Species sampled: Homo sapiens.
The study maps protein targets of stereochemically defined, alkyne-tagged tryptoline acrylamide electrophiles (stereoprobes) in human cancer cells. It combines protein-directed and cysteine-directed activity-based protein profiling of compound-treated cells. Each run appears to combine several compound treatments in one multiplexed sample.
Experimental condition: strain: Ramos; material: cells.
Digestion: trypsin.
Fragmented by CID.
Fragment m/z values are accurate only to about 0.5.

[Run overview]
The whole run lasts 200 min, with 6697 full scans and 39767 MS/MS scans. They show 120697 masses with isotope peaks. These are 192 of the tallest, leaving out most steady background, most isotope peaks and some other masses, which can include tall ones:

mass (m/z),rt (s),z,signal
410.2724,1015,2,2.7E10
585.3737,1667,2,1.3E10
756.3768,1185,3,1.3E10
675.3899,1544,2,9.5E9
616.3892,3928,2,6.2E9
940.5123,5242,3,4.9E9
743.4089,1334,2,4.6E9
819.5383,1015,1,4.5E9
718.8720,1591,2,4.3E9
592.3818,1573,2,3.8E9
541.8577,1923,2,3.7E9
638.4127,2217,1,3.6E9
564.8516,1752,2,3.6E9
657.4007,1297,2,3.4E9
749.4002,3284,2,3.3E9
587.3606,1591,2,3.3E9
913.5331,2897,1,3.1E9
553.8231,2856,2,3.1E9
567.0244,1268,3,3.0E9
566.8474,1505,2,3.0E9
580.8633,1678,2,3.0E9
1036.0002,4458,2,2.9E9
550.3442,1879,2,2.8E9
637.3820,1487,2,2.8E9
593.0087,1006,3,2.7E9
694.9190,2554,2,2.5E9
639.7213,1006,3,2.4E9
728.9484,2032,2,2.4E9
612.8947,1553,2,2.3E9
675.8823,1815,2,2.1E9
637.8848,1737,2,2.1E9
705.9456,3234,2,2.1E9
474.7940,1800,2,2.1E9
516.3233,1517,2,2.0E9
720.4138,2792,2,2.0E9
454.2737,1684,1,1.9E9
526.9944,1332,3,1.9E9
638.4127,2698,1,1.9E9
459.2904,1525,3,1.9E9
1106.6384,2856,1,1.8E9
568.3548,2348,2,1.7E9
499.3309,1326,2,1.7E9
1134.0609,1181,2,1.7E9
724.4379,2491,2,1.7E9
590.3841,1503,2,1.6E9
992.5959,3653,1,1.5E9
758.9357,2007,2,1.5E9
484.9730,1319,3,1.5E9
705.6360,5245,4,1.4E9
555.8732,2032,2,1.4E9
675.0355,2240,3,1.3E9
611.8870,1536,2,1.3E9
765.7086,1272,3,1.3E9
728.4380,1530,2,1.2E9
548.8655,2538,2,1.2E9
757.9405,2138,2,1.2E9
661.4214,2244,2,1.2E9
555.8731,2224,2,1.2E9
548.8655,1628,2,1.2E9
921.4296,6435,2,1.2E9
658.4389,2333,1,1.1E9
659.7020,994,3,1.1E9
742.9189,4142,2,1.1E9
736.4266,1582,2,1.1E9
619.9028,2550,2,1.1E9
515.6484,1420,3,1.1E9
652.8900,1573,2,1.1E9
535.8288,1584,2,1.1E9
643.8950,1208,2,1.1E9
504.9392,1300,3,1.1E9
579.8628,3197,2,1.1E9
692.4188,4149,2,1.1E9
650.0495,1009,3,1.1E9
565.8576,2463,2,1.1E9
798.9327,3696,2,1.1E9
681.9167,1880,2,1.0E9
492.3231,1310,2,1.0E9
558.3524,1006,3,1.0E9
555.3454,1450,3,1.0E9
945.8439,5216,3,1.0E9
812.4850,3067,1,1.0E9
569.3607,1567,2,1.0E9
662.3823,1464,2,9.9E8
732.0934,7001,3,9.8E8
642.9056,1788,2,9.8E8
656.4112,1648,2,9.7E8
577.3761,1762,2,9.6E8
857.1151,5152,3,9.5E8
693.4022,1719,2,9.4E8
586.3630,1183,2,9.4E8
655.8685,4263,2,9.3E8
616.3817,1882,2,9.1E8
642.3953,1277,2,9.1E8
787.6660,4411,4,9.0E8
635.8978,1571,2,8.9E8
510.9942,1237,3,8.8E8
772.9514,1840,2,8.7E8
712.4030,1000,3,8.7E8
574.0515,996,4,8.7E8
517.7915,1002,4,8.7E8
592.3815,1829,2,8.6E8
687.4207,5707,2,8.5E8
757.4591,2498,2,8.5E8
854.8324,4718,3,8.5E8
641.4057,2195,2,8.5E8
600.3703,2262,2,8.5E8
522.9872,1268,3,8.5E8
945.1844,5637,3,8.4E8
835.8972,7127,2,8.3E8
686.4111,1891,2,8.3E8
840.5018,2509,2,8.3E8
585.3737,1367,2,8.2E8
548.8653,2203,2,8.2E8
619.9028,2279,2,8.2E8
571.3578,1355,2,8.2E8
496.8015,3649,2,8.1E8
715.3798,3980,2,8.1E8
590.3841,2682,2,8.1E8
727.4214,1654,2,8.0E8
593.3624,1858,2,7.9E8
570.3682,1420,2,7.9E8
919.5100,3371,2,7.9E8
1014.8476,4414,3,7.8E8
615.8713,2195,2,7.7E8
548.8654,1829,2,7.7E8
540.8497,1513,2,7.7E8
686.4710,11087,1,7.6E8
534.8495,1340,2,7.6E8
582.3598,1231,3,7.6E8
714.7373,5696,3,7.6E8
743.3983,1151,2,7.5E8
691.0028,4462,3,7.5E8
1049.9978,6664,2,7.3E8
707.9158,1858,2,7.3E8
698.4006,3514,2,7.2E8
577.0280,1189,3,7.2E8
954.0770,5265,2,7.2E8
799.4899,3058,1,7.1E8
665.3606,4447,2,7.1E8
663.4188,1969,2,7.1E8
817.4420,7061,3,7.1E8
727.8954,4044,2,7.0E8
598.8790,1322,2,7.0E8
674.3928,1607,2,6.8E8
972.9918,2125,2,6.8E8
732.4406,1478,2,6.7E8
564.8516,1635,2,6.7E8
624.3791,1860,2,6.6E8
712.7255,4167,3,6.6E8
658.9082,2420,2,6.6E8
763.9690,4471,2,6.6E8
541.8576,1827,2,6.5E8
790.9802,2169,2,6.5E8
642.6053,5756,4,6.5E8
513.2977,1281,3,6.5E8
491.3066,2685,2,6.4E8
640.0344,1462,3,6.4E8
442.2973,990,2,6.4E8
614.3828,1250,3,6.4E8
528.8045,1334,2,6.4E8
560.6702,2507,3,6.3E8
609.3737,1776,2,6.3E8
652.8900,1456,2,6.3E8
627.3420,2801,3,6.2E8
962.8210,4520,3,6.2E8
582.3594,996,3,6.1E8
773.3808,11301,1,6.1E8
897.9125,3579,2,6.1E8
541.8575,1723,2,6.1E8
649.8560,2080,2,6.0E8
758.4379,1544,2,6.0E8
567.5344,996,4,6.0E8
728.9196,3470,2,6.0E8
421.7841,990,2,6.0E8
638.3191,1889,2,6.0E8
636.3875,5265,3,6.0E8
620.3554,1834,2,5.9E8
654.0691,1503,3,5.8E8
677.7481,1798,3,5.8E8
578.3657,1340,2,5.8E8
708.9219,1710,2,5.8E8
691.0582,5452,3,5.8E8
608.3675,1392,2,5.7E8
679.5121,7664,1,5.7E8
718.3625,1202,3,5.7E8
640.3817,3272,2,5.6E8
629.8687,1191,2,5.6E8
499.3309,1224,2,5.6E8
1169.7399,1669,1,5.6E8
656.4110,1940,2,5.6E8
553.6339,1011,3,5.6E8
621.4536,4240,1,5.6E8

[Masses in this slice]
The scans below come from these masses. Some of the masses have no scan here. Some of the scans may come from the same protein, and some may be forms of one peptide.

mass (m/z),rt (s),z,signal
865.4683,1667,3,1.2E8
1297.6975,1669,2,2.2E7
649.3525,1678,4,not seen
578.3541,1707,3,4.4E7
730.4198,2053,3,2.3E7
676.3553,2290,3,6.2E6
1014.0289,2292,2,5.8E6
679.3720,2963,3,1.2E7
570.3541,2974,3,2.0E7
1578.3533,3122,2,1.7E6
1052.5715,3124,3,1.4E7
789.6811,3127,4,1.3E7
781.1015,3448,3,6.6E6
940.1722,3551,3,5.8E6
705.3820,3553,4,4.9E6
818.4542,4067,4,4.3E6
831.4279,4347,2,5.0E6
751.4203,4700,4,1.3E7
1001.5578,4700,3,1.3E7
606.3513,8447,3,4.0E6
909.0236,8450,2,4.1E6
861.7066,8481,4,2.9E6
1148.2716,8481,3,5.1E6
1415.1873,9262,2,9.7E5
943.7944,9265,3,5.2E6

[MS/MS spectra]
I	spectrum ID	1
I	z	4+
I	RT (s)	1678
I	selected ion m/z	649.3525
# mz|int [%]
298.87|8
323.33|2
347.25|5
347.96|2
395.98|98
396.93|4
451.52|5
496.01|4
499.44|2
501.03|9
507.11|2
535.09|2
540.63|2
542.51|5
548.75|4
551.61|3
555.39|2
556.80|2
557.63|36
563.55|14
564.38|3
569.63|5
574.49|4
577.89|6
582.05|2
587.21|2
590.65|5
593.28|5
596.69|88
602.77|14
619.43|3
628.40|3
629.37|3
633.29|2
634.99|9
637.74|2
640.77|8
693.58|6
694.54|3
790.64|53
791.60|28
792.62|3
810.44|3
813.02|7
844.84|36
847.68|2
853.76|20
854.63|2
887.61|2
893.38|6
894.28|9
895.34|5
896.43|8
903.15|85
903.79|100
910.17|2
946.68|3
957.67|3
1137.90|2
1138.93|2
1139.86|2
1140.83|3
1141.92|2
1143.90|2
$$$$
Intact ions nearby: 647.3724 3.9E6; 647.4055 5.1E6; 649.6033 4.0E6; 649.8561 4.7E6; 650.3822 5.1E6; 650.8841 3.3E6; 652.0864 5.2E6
Fragment annotation:
  499.44 y5
  596.69 y6
  298.87 y6++
  602.77 y18+++
  634.99 y19+++
  574.49 b8++
  853.76 b14++
  844.84 b14-H2O++
  395.98 y8++ or b5++
  790.64 y8 or b5
  894.28 b15-H2O++ or y18-H2O++
  903.15 y18++ or b15++
Best hit: (tmtpro)-TLSSPSNRPSGETSVPPPPAVGR [0.90]

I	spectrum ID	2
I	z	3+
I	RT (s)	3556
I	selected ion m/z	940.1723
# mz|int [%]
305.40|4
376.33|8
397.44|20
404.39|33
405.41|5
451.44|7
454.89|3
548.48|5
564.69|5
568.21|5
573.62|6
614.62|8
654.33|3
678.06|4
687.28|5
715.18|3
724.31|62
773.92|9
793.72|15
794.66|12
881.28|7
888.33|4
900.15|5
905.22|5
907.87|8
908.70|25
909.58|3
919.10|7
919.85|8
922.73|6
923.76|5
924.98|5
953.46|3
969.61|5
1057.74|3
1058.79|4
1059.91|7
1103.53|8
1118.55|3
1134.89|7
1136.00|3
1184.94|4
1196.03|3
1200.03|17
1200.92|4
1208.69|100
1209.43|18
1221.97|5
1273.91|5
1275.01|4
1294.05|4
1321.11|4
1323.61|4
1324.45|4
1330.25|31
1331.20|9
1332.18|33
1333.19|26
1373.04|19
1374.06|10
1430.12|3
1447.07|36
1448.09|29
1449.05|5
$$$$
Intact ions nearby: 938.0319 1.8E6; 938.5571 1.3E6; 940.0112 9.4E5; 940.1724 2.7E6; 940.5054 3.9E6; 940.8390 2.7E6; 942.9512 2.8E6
Fragment annotation:
  451.44 y1
  793.72 y3
  397.44 y3++
  908.70 y4
  1134.89 y6
  1221.97 y7
  1447.07 y9
  724.31 y9++
  881.28 y12++
  1059.91 y15++
  404.39 b1
  614.62 b3
  1058.79 b7
  1273.91 b9
  1373.04 b10
  687.28 b10++
  1184.94 b18++
  678.06 b10-H2O++
  376.33 a1
  405.41 b1 iso1
  909.58 y4 iso1
  1136.00 y6 iso1
  1275.01 b9 iso1
  1374.06 b10 iso1
  1448.09 y9 iso1
Best hit: (tmtpro)-VPLSNENSQVPQSPEDWRK(tmtpro) [0.99]

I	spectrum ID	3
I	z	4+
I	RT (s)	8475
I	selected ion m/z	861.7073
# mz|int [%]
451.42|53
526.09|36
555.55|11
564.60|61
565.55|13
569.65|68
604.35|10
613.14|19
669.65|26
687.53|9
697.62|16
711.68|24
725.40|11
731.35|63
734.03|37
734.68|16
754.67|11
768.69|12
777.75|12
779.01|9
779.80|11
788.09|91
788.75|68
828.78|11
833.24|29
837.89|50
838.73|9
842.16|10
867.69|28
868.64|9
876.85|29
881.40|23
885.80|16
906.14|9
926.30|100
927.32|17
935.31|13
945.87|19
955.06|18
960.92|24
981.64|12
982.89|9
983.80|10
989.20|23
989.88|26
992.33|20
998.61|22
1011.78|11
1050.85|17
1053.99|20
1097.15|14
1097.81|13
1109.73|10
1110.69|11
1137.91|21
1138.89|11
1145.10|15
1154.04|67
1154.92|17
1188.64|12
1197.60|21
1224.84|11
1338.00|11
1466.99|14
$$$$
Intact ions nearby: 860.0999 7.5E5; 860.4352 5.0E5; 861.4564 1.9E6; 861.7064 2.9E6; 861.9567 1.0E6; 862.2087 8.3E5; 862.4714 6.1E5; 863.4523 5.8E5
Fragment annotation:
  451.42 y1
  564.60 y2
  711.68 y3
  1050.85 y6
  526.09 y6++
  1137.91 y7
  569.65 y7++
  731.35 y10++
  788.09 y11++
  837.89 y12++
  881.40 y13++
  945.87 y14++
  989.20 y15++
  1053.99 y16++
  697.62 b3
  754.67 b4
  867.69 b5
  981.64 b6
  1109.73 b7
  1224.84 b8
  1338.00 b9
  1466.99 b10
  734.03 b10++
  842.16 b12++
  885.80 b13++
  935.31 b14++
  992.33 b15++
  1097.15 b17++
  1154.04 b18++
  833.24 b12-H2O++
  926.30 b14-H2O++
  669.65 a3 or b9++
  565.55 y2 iso1
  868.64 b5 iso1
  1138.89 y7 iso1
Best hit: (tmtpro)-DNYGLNQDLESESVNPILSPNQFLK(tmtpro) via the M+1 peak [0.60]; else (tmtpro)-DNYGLN(deam)QDLESESVNPILSPNQFLK(tmtpro) [0.15]; else (tmtpro)-DNYGLNQDLESESVN(deam)PILSPNQFLK(tmtpro) [0.10]; else (tmtpro)-DN(deam)YGLNQDLESESVNPILSPNQFLK(tmtpro) [0.05]
Either deamidation, or the instrument picked a heavier isotope.

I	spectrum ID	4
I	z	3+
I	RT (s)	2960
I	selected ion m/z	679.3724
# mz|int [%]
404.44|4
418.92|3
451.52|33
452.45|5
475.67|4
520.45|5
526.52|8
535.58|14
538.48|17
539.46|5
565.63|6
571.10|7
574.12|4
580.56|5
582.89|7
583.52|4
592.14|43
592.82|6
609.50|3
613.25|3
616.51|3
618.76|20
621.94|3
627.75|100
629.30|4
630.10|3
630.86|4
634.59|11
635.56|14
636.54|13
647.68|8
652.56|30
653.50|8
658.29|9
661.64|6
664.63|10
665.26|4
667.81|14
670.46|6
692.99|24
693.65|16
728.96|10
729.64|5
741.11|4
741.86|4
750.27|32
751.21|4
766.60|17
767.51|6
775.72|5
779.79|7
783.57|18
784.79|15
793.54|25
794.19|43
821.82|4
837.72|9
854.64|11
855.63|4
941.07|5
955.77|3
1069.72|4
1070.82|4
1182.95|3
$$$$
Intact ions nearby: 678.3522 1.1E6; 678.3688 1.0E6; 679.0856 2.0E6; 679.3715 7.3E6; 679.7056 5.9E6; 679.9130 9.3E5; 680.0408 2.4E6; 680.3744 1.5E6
Fragment annotation:
  451.52 y1
  538.48 y2
  652.56 y3
  783.57 y4
  854.64 y5
  1069.72 b7
  535.58 b7++
  592.14 b8++
  627.75 b9++
  692.99 b10++
  750.27 b11++
  793.54 b12++
  634.59 y3-H2O
  635.56 y3-NH3
  766.60 y4-NH3
  452.45 y1 iso1
  539.46 y2 iso1
  653.50 y3 iso1
  767.51 y4-NH3 iso1
  855.63 y5 iso1
Best hit: DK(tmtpro)FTDSAIAMNSK(tmtpro) [0.95]

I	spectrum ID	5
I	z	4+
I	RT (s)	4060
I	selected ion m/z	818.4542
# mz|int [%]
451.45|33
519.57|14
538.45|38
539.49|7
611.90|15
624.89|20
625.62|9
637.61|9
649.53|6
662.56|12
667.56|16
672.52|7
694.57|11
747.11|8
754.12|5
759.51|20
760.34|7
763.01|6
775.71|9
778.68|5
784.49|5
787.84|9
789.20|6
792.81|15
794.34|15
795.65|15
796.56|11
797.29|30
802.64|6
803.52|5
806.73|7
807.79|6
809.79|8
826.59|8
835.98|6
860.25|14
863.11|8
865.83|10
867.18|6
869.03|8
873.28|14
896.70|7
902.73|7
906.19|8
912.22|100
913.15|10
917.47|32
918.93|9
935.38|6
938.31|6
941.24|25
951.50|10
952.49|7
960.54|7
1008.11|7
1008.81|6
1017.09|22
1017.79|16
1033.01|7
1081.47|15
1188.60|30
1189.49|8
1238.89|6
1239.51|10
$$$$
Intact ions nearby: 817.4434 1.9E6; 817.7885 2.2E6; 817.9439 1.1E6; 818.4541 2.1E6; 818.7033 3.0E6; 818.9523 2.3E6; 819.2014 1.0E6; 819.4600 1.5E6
Fragment annotation:
  451.45 y1
  538.45 y2
  667.56 y3
  795.65 y4
  896.70 y5
  519.57 b4++
  624.89 b6++
  747.11 b8++
  917.47 b11++
  1017.09 b13++
  1081.47 b14++
  1188.60 b16++
  649.53 y3-H2O
  539.49 y2 iso1
Best hit: (tmtpro)-GNK(tmtpro)EPNPM(ox)VQLSIQDVTQESK(tmtpro) [0.99]

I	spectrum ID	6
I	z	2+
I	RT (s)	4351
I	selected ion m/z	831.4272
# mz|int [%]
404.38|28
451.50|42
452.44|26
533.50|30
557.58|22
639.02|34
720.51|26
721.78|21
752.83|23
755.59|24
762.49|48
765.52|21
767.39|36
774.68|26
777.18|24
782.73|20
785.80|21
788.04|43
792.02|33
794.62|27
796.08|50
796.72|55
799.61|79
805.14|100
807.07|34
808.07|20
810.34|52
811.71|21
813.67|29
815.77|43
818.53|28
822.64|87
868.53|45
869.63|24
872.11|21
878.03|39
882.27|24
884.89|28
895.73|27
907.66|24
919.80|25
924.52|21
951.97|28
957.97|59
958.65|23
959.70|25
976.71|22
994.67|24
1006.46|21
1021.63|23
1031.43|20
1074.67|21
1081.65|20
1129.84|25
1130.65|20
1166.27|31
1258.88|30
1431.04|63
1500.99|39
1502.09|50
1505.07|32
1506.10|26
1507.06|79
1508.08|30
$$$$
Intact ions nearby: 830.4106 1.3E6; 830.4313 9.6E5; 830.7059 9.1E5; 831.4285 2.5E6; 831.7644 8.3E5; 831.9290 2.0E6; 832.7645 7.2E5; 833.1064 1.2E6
Fragment annotation:
  767.39 y7
  868.53 y8
  1129.84 y10
  1258.88 y11
  404.38 b1
  533.50 b2
  794.62 b4
  895.73 b5
  994.67 b6
  1081.65 b7
  1431.04 b10
  976.71 b6-H2O
  822.64 p-H2O++
  869.63 y8 iso1
  1130.65 y10 iso1
Best hit: (tmtpro)-VENFTVSFSDGR [0.99]

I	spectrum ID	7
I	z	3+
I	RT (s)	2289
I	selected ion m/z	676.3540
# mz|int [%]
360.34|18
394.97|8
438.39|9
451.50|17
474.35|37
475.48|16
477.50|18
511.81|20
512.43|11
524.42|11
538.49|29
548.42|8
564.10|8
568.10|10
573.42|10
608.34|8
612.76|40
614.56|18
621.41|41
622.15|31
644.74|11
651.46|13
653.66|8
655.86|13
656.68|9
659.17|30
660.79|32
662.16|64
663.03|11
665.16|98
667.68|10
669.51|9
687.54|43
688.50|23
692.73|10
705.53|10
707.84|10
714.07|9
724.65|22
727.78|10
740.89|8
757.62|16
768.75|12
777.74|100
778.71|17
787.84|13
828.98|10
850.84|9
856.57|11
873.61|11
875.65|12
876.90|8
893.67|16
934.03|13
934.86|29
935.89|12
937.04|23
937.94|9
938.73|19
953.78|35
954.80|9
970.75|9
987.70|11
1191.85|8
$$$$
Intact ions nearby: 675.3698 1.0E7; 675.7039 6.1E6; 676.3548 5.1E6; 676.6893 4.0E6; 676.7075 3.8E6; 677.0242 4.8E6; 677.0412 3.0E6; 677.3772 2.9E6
Fragment annotation:
  360.34 y3
  474.35 y4
  573.42 y5
  687.54 y6
  873.61 y8
  987.70 y9
  568.10 y10++
  662.16 y12++
  705.53 b4
  893.67 b6
  621.41 b9++
  777.74 b12++
  669.51 y6-H2O
  875.65 b6-H2O
  612.76 b9-H2O++
  548.42 a3
  688.50 y6 iso1
Best hit: (tmtpro)-AVTETSFNSVNVNGQR [0.99]

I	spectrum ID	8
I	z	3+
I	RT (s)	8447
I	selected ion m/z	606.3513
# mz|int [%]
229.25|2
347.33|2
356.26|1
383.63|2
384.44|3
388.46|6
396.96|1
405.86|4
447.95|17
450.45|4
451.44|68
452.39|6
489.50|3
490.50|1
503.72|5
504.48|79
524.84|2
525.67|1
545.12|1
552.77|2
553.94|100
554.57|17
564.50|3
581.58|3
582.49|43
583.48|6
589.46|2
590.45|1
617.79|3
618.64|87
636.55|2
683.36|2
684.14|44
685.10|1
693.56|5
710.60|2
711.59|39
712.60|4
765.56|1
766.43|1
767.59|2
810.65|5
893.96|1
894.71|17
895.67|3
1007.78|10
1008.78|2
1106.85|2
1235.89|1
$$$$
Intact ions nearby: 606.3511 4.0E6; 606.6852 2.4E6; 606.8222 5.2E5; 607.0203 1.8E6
Fragment annotation:
  451.44 y1
  582.49 y2
  711.59 y3
  810.65 y4
  405.86 y4++
  489.50 b2
  636.55 b3
  765.56 b4
  894.71 b5
  447.95 b5++
  1007.78 b6
  504.48 b6++
  1106.85 b7
  553.94 b7++
  1235.89 b8
  618.64 b8++
  684.14 b9++
  564.50 y2-H2O
  693.56 y3-H2O
  452.39 y1 iso1
  490.50 b2 iso1
  583.48 y2 iso1
  895.67 b5 iso1
  1008.78 b6 iso1
Best hit: (tmtpro)-AIFEELVEMK(tmtpro) [0.99]

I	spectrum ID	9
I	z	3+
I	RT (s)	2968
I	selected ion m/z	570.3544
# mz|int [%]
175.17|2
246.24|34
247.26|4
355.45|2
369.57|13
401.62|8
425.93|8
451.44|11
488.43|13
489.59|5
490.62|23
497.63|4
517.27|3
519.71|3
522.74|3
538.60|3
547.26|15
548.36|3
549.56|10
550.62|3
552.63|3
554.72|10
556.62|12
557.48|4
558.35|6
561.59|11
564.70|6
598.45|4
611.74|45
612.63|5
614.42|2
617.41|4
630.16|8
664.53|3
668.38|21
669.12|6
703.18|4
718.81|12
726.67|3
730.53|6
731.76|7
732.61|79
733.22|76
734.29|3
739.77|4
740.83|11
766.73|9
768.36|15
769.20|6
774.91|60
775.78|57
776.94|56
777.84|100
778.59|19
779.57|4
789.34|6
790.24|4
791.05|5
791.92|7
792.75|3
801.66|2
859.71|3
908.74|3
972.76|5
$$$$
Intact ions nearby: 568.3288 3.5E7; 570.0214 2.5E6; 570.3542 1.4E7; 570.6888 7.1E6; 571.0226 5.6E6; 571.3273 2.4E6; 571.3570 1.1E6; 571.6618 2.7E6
Fragment annotation:
  175.17 y1
  246.24 y2
  488.43 y4
  617.41 y5
  730.53 y6
  369.57 b1++
  490.62 b3++
  547.26 b4++
  611.74 b5++
  668.38 b6++
  732.61 b7++
  768.36 b8++
  489.59 y4 iso1
Best hit: (tmtpro)-K(tmtpro)LEIEIEAR [0.99]

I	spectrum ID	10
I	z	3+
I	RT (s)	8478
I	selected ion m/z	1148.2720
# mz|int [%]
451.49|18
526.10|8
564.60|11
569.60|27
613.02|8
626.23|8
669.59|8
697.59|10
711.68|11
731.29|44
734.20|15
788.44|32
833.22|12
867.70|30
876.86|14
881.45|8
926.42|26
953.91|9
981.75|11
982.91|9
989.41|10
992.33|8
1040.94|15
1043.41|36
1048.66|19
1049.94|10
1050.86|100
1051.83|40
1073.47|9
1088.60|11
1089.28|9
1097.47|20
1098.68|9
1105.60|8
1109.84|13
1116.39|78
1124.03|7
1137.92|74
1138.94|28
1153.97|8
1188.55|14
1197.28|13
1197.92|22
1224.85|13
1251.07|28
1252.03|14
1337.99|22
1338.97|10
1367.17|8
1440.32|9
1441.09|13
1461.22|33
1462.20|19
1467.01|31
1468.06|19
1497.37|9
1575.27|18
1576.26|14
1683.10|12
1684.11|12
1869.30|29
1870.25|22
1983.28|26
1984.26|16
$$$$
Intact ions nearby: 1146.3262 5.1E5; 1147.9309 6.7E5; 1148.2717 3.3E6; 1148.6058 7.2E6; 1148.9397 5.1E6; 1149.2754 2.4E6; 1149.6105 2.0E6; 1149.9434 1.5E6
Fragment annotation:
  451.49 y1
  564.60 y2
  711.68 y3
  953.91 y5
  1050.86 y6
  526.10 y6++
  1137.92 y7
  569.60 y7++
  1251.07 y8
  626.23 y8++
  1461.22 y10
  731.29 y10++
  1575.27 y11
  788.44 y11++
  881.45 y13++
  989.41 y15++
  697.59 b3
  867.70 b5
  981.75 b6
  1109.84 b7
  1224.85 b8
  613.02 b8++
  1337.99 b9
  1467.01 b10
  734.20 b10++
  1683.10 b12
  1869.30 b14
  1983.28 b15
  992.33 b15++
  1040.94 b16++
  1097.47 b17++
  1153.97 b18++
  1197.28 b19++
  833.22 b12-H2O++
  876.86 b13-H2O++
  926.42 b14-H2O++
  1188.55 b19-H2O++
  1051.83 y6 iso1
  1138.94 y7 iso1
  1252.03 y8 iso1
  1338.97 b9 iso1
  1462.20 y10 iso1
  1468.06 b10 iso1
  1576.26 y11 iso1
  1684.11 b12 iso1
  1870.25 b14 iso1
  1984.26 b15 iso1
Best hit: (tmtpro)-DNYGLNQDLESESVNPILSPNQFLK(tmtpro) [0.99]

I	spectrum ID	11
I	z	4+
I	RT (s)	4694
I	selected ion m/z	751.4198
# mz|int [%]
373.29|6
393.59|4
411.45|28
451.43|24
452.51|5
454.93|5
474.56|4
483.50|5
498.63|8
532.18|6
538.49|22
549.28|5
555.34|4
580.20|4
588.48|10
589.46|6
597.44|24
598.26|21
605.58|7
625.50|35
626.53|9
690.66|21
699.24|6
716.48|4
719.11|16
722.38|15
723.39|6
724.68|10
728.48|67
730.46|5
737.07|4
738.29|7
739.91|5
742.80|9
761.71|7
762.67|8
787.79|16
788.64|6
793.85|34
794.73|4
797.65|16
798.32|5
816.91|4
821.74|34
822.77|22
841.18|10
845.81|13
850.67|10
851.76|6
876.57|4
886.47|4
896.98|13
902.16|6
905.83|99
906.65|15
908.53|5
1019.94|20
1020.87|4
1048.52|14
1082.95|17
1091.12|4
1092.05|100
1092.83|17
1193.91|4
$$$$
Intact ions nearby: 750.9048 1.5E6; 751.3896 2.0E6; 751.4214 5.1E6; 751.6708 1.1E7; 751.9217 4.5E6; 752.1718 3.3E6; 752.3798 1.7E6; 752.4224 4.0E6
Fragment annotation:
  451.43 y1
  538.49 y2
  625.50 y3
  724.68 y4
  821.74 y5
  411.45 y5++
  454.93 y6++
  483.50 y7++
  1193.91 y9
  597.44 y9++
  605.58 b5++
  690.66 b7++
  797.65 b9++
  841.18 b10++
  905.83 b11++
  1019.94 b13++
  1048.52 b14++
  1092.05 b15++
  452.51 y1 iso1
  626.53 y3 iso1
  822.77 y5 iso1
Best hit: (tmtpro)-EK(tmtpro)EVDGLLTSEPMGSPVSSK(tmtpro) [0.99]

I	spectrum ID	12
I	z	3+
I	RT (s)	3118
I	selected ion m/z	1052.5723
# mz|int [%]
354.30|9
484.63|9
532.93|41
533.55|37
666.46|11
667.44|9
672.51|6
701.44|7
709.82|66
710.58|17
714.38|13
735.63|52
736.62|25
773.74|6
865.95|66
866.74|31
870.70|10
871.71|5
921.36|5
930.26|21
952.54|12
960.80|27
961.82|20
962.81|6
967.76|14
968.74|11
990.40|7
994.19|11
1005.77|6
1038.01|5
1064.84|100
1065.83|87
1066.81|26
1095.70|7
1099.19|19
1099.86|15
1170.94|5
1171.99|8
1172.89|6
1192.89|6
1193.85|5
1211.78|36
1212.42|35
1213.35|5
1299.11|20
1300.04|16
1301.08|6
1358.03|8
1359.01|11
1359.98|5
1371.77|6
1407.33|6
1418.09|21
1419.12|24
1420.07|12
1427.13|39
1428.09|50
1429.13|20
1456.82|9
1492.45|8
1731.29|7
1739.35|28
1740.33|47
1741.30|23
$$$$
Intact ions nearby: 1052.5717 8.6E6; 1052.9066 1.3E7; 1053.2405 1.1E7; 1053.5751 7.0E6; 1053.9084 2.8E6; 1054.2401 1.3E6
Fragment annotation:
  672.51 y6
  870.70 y8
  967.76 y9
  484.63 y9++
  1064.84 y10
  1192.89 y11
  1418.09 y13
  709.82 y13++
  865.95 y16++
  735.63 b3
  960.80 b5
  1170.94 b7
  1299.11 b8
  1427.13 b9
  714.38 b9++
  1739.35 b12
  1038.01 b15-H2O++
  736.62 b3 iso1
  871.71 y8 iso1
  961.82 b5 iso1
  968.74 y9 iso1
  1193.85 y11 iso1
  1300.04 b8 iso1
Best hit: (ac)-M(ox)LK(tmtpro)PQPLQQPSQPQQPPPTQQAVAR [0.99]

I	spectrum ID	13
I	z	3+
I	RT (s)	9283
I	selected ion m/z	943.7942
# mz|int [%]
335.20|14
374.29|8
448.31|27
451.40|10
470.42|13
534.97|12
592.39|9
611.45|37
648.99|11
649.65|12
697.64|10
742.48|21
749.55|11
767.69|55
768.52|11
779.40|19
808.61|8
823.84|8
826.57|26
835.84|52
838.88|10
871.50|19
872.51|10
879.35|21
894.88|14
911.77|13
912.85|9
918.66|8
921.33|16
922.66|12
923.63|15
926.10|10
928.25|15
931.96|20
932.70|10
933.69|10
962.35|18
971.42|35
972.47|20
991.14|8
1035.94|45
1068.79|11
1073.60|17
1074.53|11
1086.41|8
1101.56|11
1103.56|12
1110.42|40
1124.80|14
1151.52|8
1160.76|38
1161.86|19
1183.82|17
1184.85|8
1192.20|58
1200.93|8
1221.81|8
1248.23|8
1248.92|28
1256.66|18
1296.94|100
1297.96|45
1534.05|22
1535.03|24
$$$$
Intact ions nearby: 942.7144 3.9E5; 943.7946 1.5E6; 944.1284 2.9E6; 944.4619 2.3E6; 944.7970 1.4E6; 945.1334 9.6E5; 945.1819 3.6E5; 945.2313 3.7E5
Fragment annotation:
  335.20 y2
  448.31 y3
  611.45 y4
  742.48 y5
  871.50 y6
  1073.60 y8
  1160.76 y9
  767.69 y12++
  826.57 b5
  1068.79 b7
  1183.82 b8
  1296.94 b9
  835.84 b12++
  879.35 b13++
  1110.42 b17++
  1248.23 b19++
  808.61 b5-H2O
  971.42 b15-H2O++
  1035.94 b16-H2O++
  592.39 b3-H2O or b8++
  697.64 b10++ or b4
  872.51 y6 iso1
  1074.53 y8 iso1
  1161.86 y9 iso1
  1184.85 b8 iso1
  1297.96 b9 iso1
Best hit: (tmtpro)-AFSSEIEDLPYLSTTEMYLC(cam)R [0.99]

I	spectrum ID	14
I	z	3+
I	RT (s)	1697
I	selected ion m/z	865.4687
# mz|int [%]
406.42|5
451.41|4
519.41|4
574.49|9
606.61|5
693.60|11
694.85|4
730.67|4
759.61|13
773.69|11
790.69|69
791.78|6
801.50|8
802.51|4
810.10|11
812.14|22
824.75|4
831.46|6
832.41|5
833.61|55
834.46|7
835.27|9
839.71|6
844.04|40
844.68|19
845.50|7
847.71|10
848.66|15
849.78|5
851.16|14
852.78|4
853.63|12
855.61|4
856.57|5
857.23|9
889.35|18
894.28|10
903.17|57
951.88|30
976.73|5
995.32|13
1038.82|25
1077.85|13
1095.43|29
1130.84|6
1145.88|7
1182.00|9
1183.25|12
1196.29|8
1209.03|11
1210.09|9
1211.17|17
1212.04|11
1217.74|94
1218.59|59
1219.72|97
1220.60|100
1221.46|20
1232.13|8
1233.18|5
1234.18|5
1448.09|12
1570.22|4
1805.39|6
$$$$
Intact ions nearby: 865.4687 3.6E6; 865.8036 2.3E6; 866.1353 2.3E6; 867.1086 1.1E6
Fragment annotation:
  976.73 y10
  1077.85 y11
  1448.09 y15
  995.32 y20++
  1038.82 y21++
  1095.43 y22++
  730.67 y22+++
  406.42 b1
  519.41 b2
  606.61 b3
  574.49 b8++
  759.61 b12++
  810.10 b13++
  853.63 b14++
  1130.84 b8-NH3
  844.68 b14-H2O++
  693.60 y7 or b4
  773.69 y8-NH3 or b5-NH3
  790.69 y8 or b5
  894.28 b15-H2O++ or y18-H2O++
  903.17 y18++ or b15++
  951.88 y19++ or b16++
Best hit: (tmtpro)-TLSSPSNRPSGETSVPPPPAVGR [0.99]

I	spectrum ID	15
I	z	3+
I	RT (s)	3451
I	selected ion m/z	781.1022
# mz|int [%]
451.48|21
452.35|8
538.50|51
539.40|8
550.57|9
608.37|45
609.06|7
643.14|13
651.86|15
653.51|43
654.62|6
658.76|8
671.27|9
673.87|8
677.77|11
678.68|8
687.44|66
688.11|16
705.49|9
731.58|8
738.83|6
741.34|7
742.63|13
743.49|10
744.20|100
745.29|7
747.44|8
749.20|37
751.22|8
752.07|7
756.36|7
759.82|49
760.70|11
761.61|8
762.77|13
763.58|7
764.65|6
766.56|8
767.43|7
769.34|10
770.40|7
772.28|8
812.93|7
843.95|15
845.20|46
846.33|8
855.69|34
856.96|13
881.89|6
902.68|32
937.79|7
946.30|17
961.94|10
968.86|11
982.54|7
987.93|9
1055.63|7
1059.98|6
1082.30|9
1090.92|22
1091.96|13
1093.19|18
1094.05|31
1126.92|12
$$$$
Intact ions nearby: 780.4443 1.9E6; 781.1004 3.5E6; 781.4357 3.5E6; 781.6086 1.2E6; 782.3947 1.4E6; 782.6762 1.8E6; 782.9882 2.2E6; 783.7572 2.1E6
Relative to scan 4, this peptide measures about 305.19 Da heavier. Recurring here: scan 4's y1 and y2. Moved by the same mass, divided by the ion's charge: scan 4's b10++ to 845.20, b11++ to 902.68, b12++ to 946.30.
Fragment annotation:
  451.48 y1
  538.50 y2
  653.51 y3
  855.69 y5
  961.94 y12++
  608.37 b5++
  651.86 b6++
  687.44 b7++
  744.20 b8++
  845.20 b10++
  902.68 b11++
  946.30 b12++
  766.56 y4-H2O
  643.14 b6-H2O++
  452.35 y1 iso1
  539.40 y2 iso1
  654.62 y3 iso1
Best hit: (tmtpro)-DK(tmtpro)FTDSAIAMN(deam)SK(tmtpro) [0.99]

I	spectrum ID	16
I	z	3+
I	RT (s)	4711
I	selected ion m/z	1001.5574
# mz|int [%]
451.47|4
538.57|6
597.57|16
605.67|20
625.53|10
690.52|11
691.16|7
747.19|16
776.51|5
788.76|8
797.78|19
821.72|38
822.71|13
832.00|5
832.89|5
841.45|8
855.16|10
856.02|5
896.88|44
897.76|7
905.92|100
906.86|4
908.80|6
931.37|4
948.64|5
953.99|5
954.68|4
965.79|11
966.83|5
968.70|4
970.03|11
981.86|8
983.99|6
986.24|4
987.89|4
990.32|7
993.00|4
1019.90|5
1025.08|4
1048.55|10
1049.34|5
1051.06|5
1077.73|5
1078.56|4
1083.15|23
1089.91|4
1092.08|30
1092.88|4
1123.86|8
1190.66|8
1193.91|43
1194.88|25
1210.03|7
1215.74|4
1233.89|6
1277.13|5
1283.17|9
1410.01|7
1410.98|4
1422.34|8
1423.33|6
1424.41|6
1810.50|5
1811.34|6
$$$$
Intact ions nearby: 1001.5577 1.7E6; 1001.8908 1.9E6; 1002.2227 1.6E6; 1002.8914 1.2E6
The same neutral mass as scan 11, at another charge and at about the same time. Recurring here: that scan's b13++, b14++, y1, y2, y3, y5, y9 and y9++.
Fragment annotation:
  451.47 y1
  538.57 y2
  625.53 y3
  821.72 y5
  908.80 y6
  965.79 y7
  1193.91 y9
  597.57 y9++
  1410.01 y11
  1210.03 b5
  605.67 b5++
  690.52 b7++
  797.78 b9++
  841.45 b10++
  905.92 b11++
  1019.90 b13++
  1048.55 b14++
  948.64 y7-NH3
  1077.73 b4-NH3
  788.76 b9-H2O++
  896.88 b11-H2O++
  747.19 b8++ or y12-H2O++
  822.71 y5 iso1
  966.83 y7 iso1
  1078.56 b4-NH3 iso1
  1194.88 y9 iso1
  1410.98 y11 iso1
Best hit: (tmtpro)-EK(tmtpro)EVDGLLTSEPMGSPVSSK(tmtpro) [0.99]

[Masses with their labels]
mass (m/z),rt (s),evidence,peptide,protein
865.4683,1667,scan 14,(tmtpro)-TLSSPSNRPSGETSVPPPPAVGR,ATXN2L
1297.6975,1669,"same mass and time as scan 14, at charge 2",(tmtpro)-TLSSPSNRPSGETSVPPPPAVGR,ATXN2L
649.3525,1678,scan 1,(tmtpro)-TLSSPSNRPSGETSVPPPPAVGR,ATXN2L
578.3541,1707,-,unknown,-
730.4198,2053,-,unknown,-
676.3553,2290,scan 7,(tmtpro)-AVTETSFNSVNVNGQR,ASPM
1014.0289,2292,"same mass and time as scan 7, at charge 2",(tmtpro)-AVTETSFNSVNVNGQR,ASPM
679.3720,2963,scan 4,DK(tmtpro)FTDSAIAMNSK(tmtpro),ATXN2L
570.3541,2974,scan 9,(tmtpro)-K(tmtpro)LEIEIEAR,ASPM
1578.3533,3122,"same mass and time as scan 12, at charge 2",(ac)-M(ox)LK(tmtpro)PQPLQQPSQPQQPPPTQQAVAR,ATXN2L
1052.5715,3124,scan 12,(ac)-M(ox)LK(tmtpro)PQPLQQPSQPQQPPPTQQAVAR,ATXN2L
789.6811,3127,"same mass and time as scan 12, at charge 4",(ac)-M(ox)LK(tmtpro)PQPLQQPSQPQQPPPTQQAVAR,ATXN2L
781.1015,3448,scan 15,(tmtpro)-DK(tmtpro)FTDSAIAMN(deam)SK(tmtpro),ATXN2L
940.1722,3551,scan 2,(tmtpro)-VPLSNENSQVPQSPEDWRK(tmtpro),ASPM
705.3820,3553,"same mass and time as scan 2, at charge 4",(tmtpro)-VPLSNENSQVPQSPEDWRK(tmtpro),ASPM
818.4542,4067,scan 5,(tmtpro)-GNK(tmtpro)EPNPM(ox)VQLSIQDVTQESK(tmtpro),ESYT1
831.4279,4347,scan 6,(tmtpro)-VENFTVSFSDGR,ASPM
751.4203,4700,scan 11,(tmtpro)-EK(tmtpro)EVDGLLTSEPMGSPVSSK(tmtpro),ATXN2L
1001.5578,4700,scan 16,(tmtpro)-EK(tmtpro)EVDGLLTSEPMGSPVSSK(tmtpro),ATXN2L
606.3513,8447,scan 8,(tmtpro)-AIFEELVEMK(tmtpro),ASPM
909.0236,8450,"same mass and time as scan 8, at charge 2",(tmtpro)-AIFEELVEMK(tmtpro),ASPM
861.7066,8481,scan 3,(tmtpro)-DNYGLNQDLESESVNPILSPNQFLK(tmtpro) via the M+1 peak (uncertain),ASPM
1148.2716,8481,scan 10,(tmtpro)-DNYGLNQDLESESVNPILSPNQFLK(tmtpro),ASPM
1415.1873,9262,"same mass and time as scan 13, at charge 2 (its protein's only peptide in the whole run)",(tmtpro)-AFSSEIEDLPYLSTTEMYLC(cam)R,MSL1 (rests on one peptide)
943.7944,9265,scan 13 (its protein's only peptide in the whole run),(tmtpro)-AFSSEIEDLPYLSTTEMYLC(cam)R,MSL1 (rests on one peptide)

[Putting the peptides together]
- Scans 1, 4, 11, 12, 14, 15 and 16: 4 peptides of Ataxin-2-like protein (ATXN2L, Q8WWM7). These scans cover residues 1-25, 206-218, 421-443 and 580-599 of its 1075 residues.
- Scans 2, 3, 6, 7, 8, 9 and 10: 6 peptides of Abnormal spindle-like microcephaly-associated protein (ASPM, Q8IZT6). These scans cover residues 275-290, 374-398, 413-431, 449-458, 784-792 and 1131-1142 of its 3477 residues.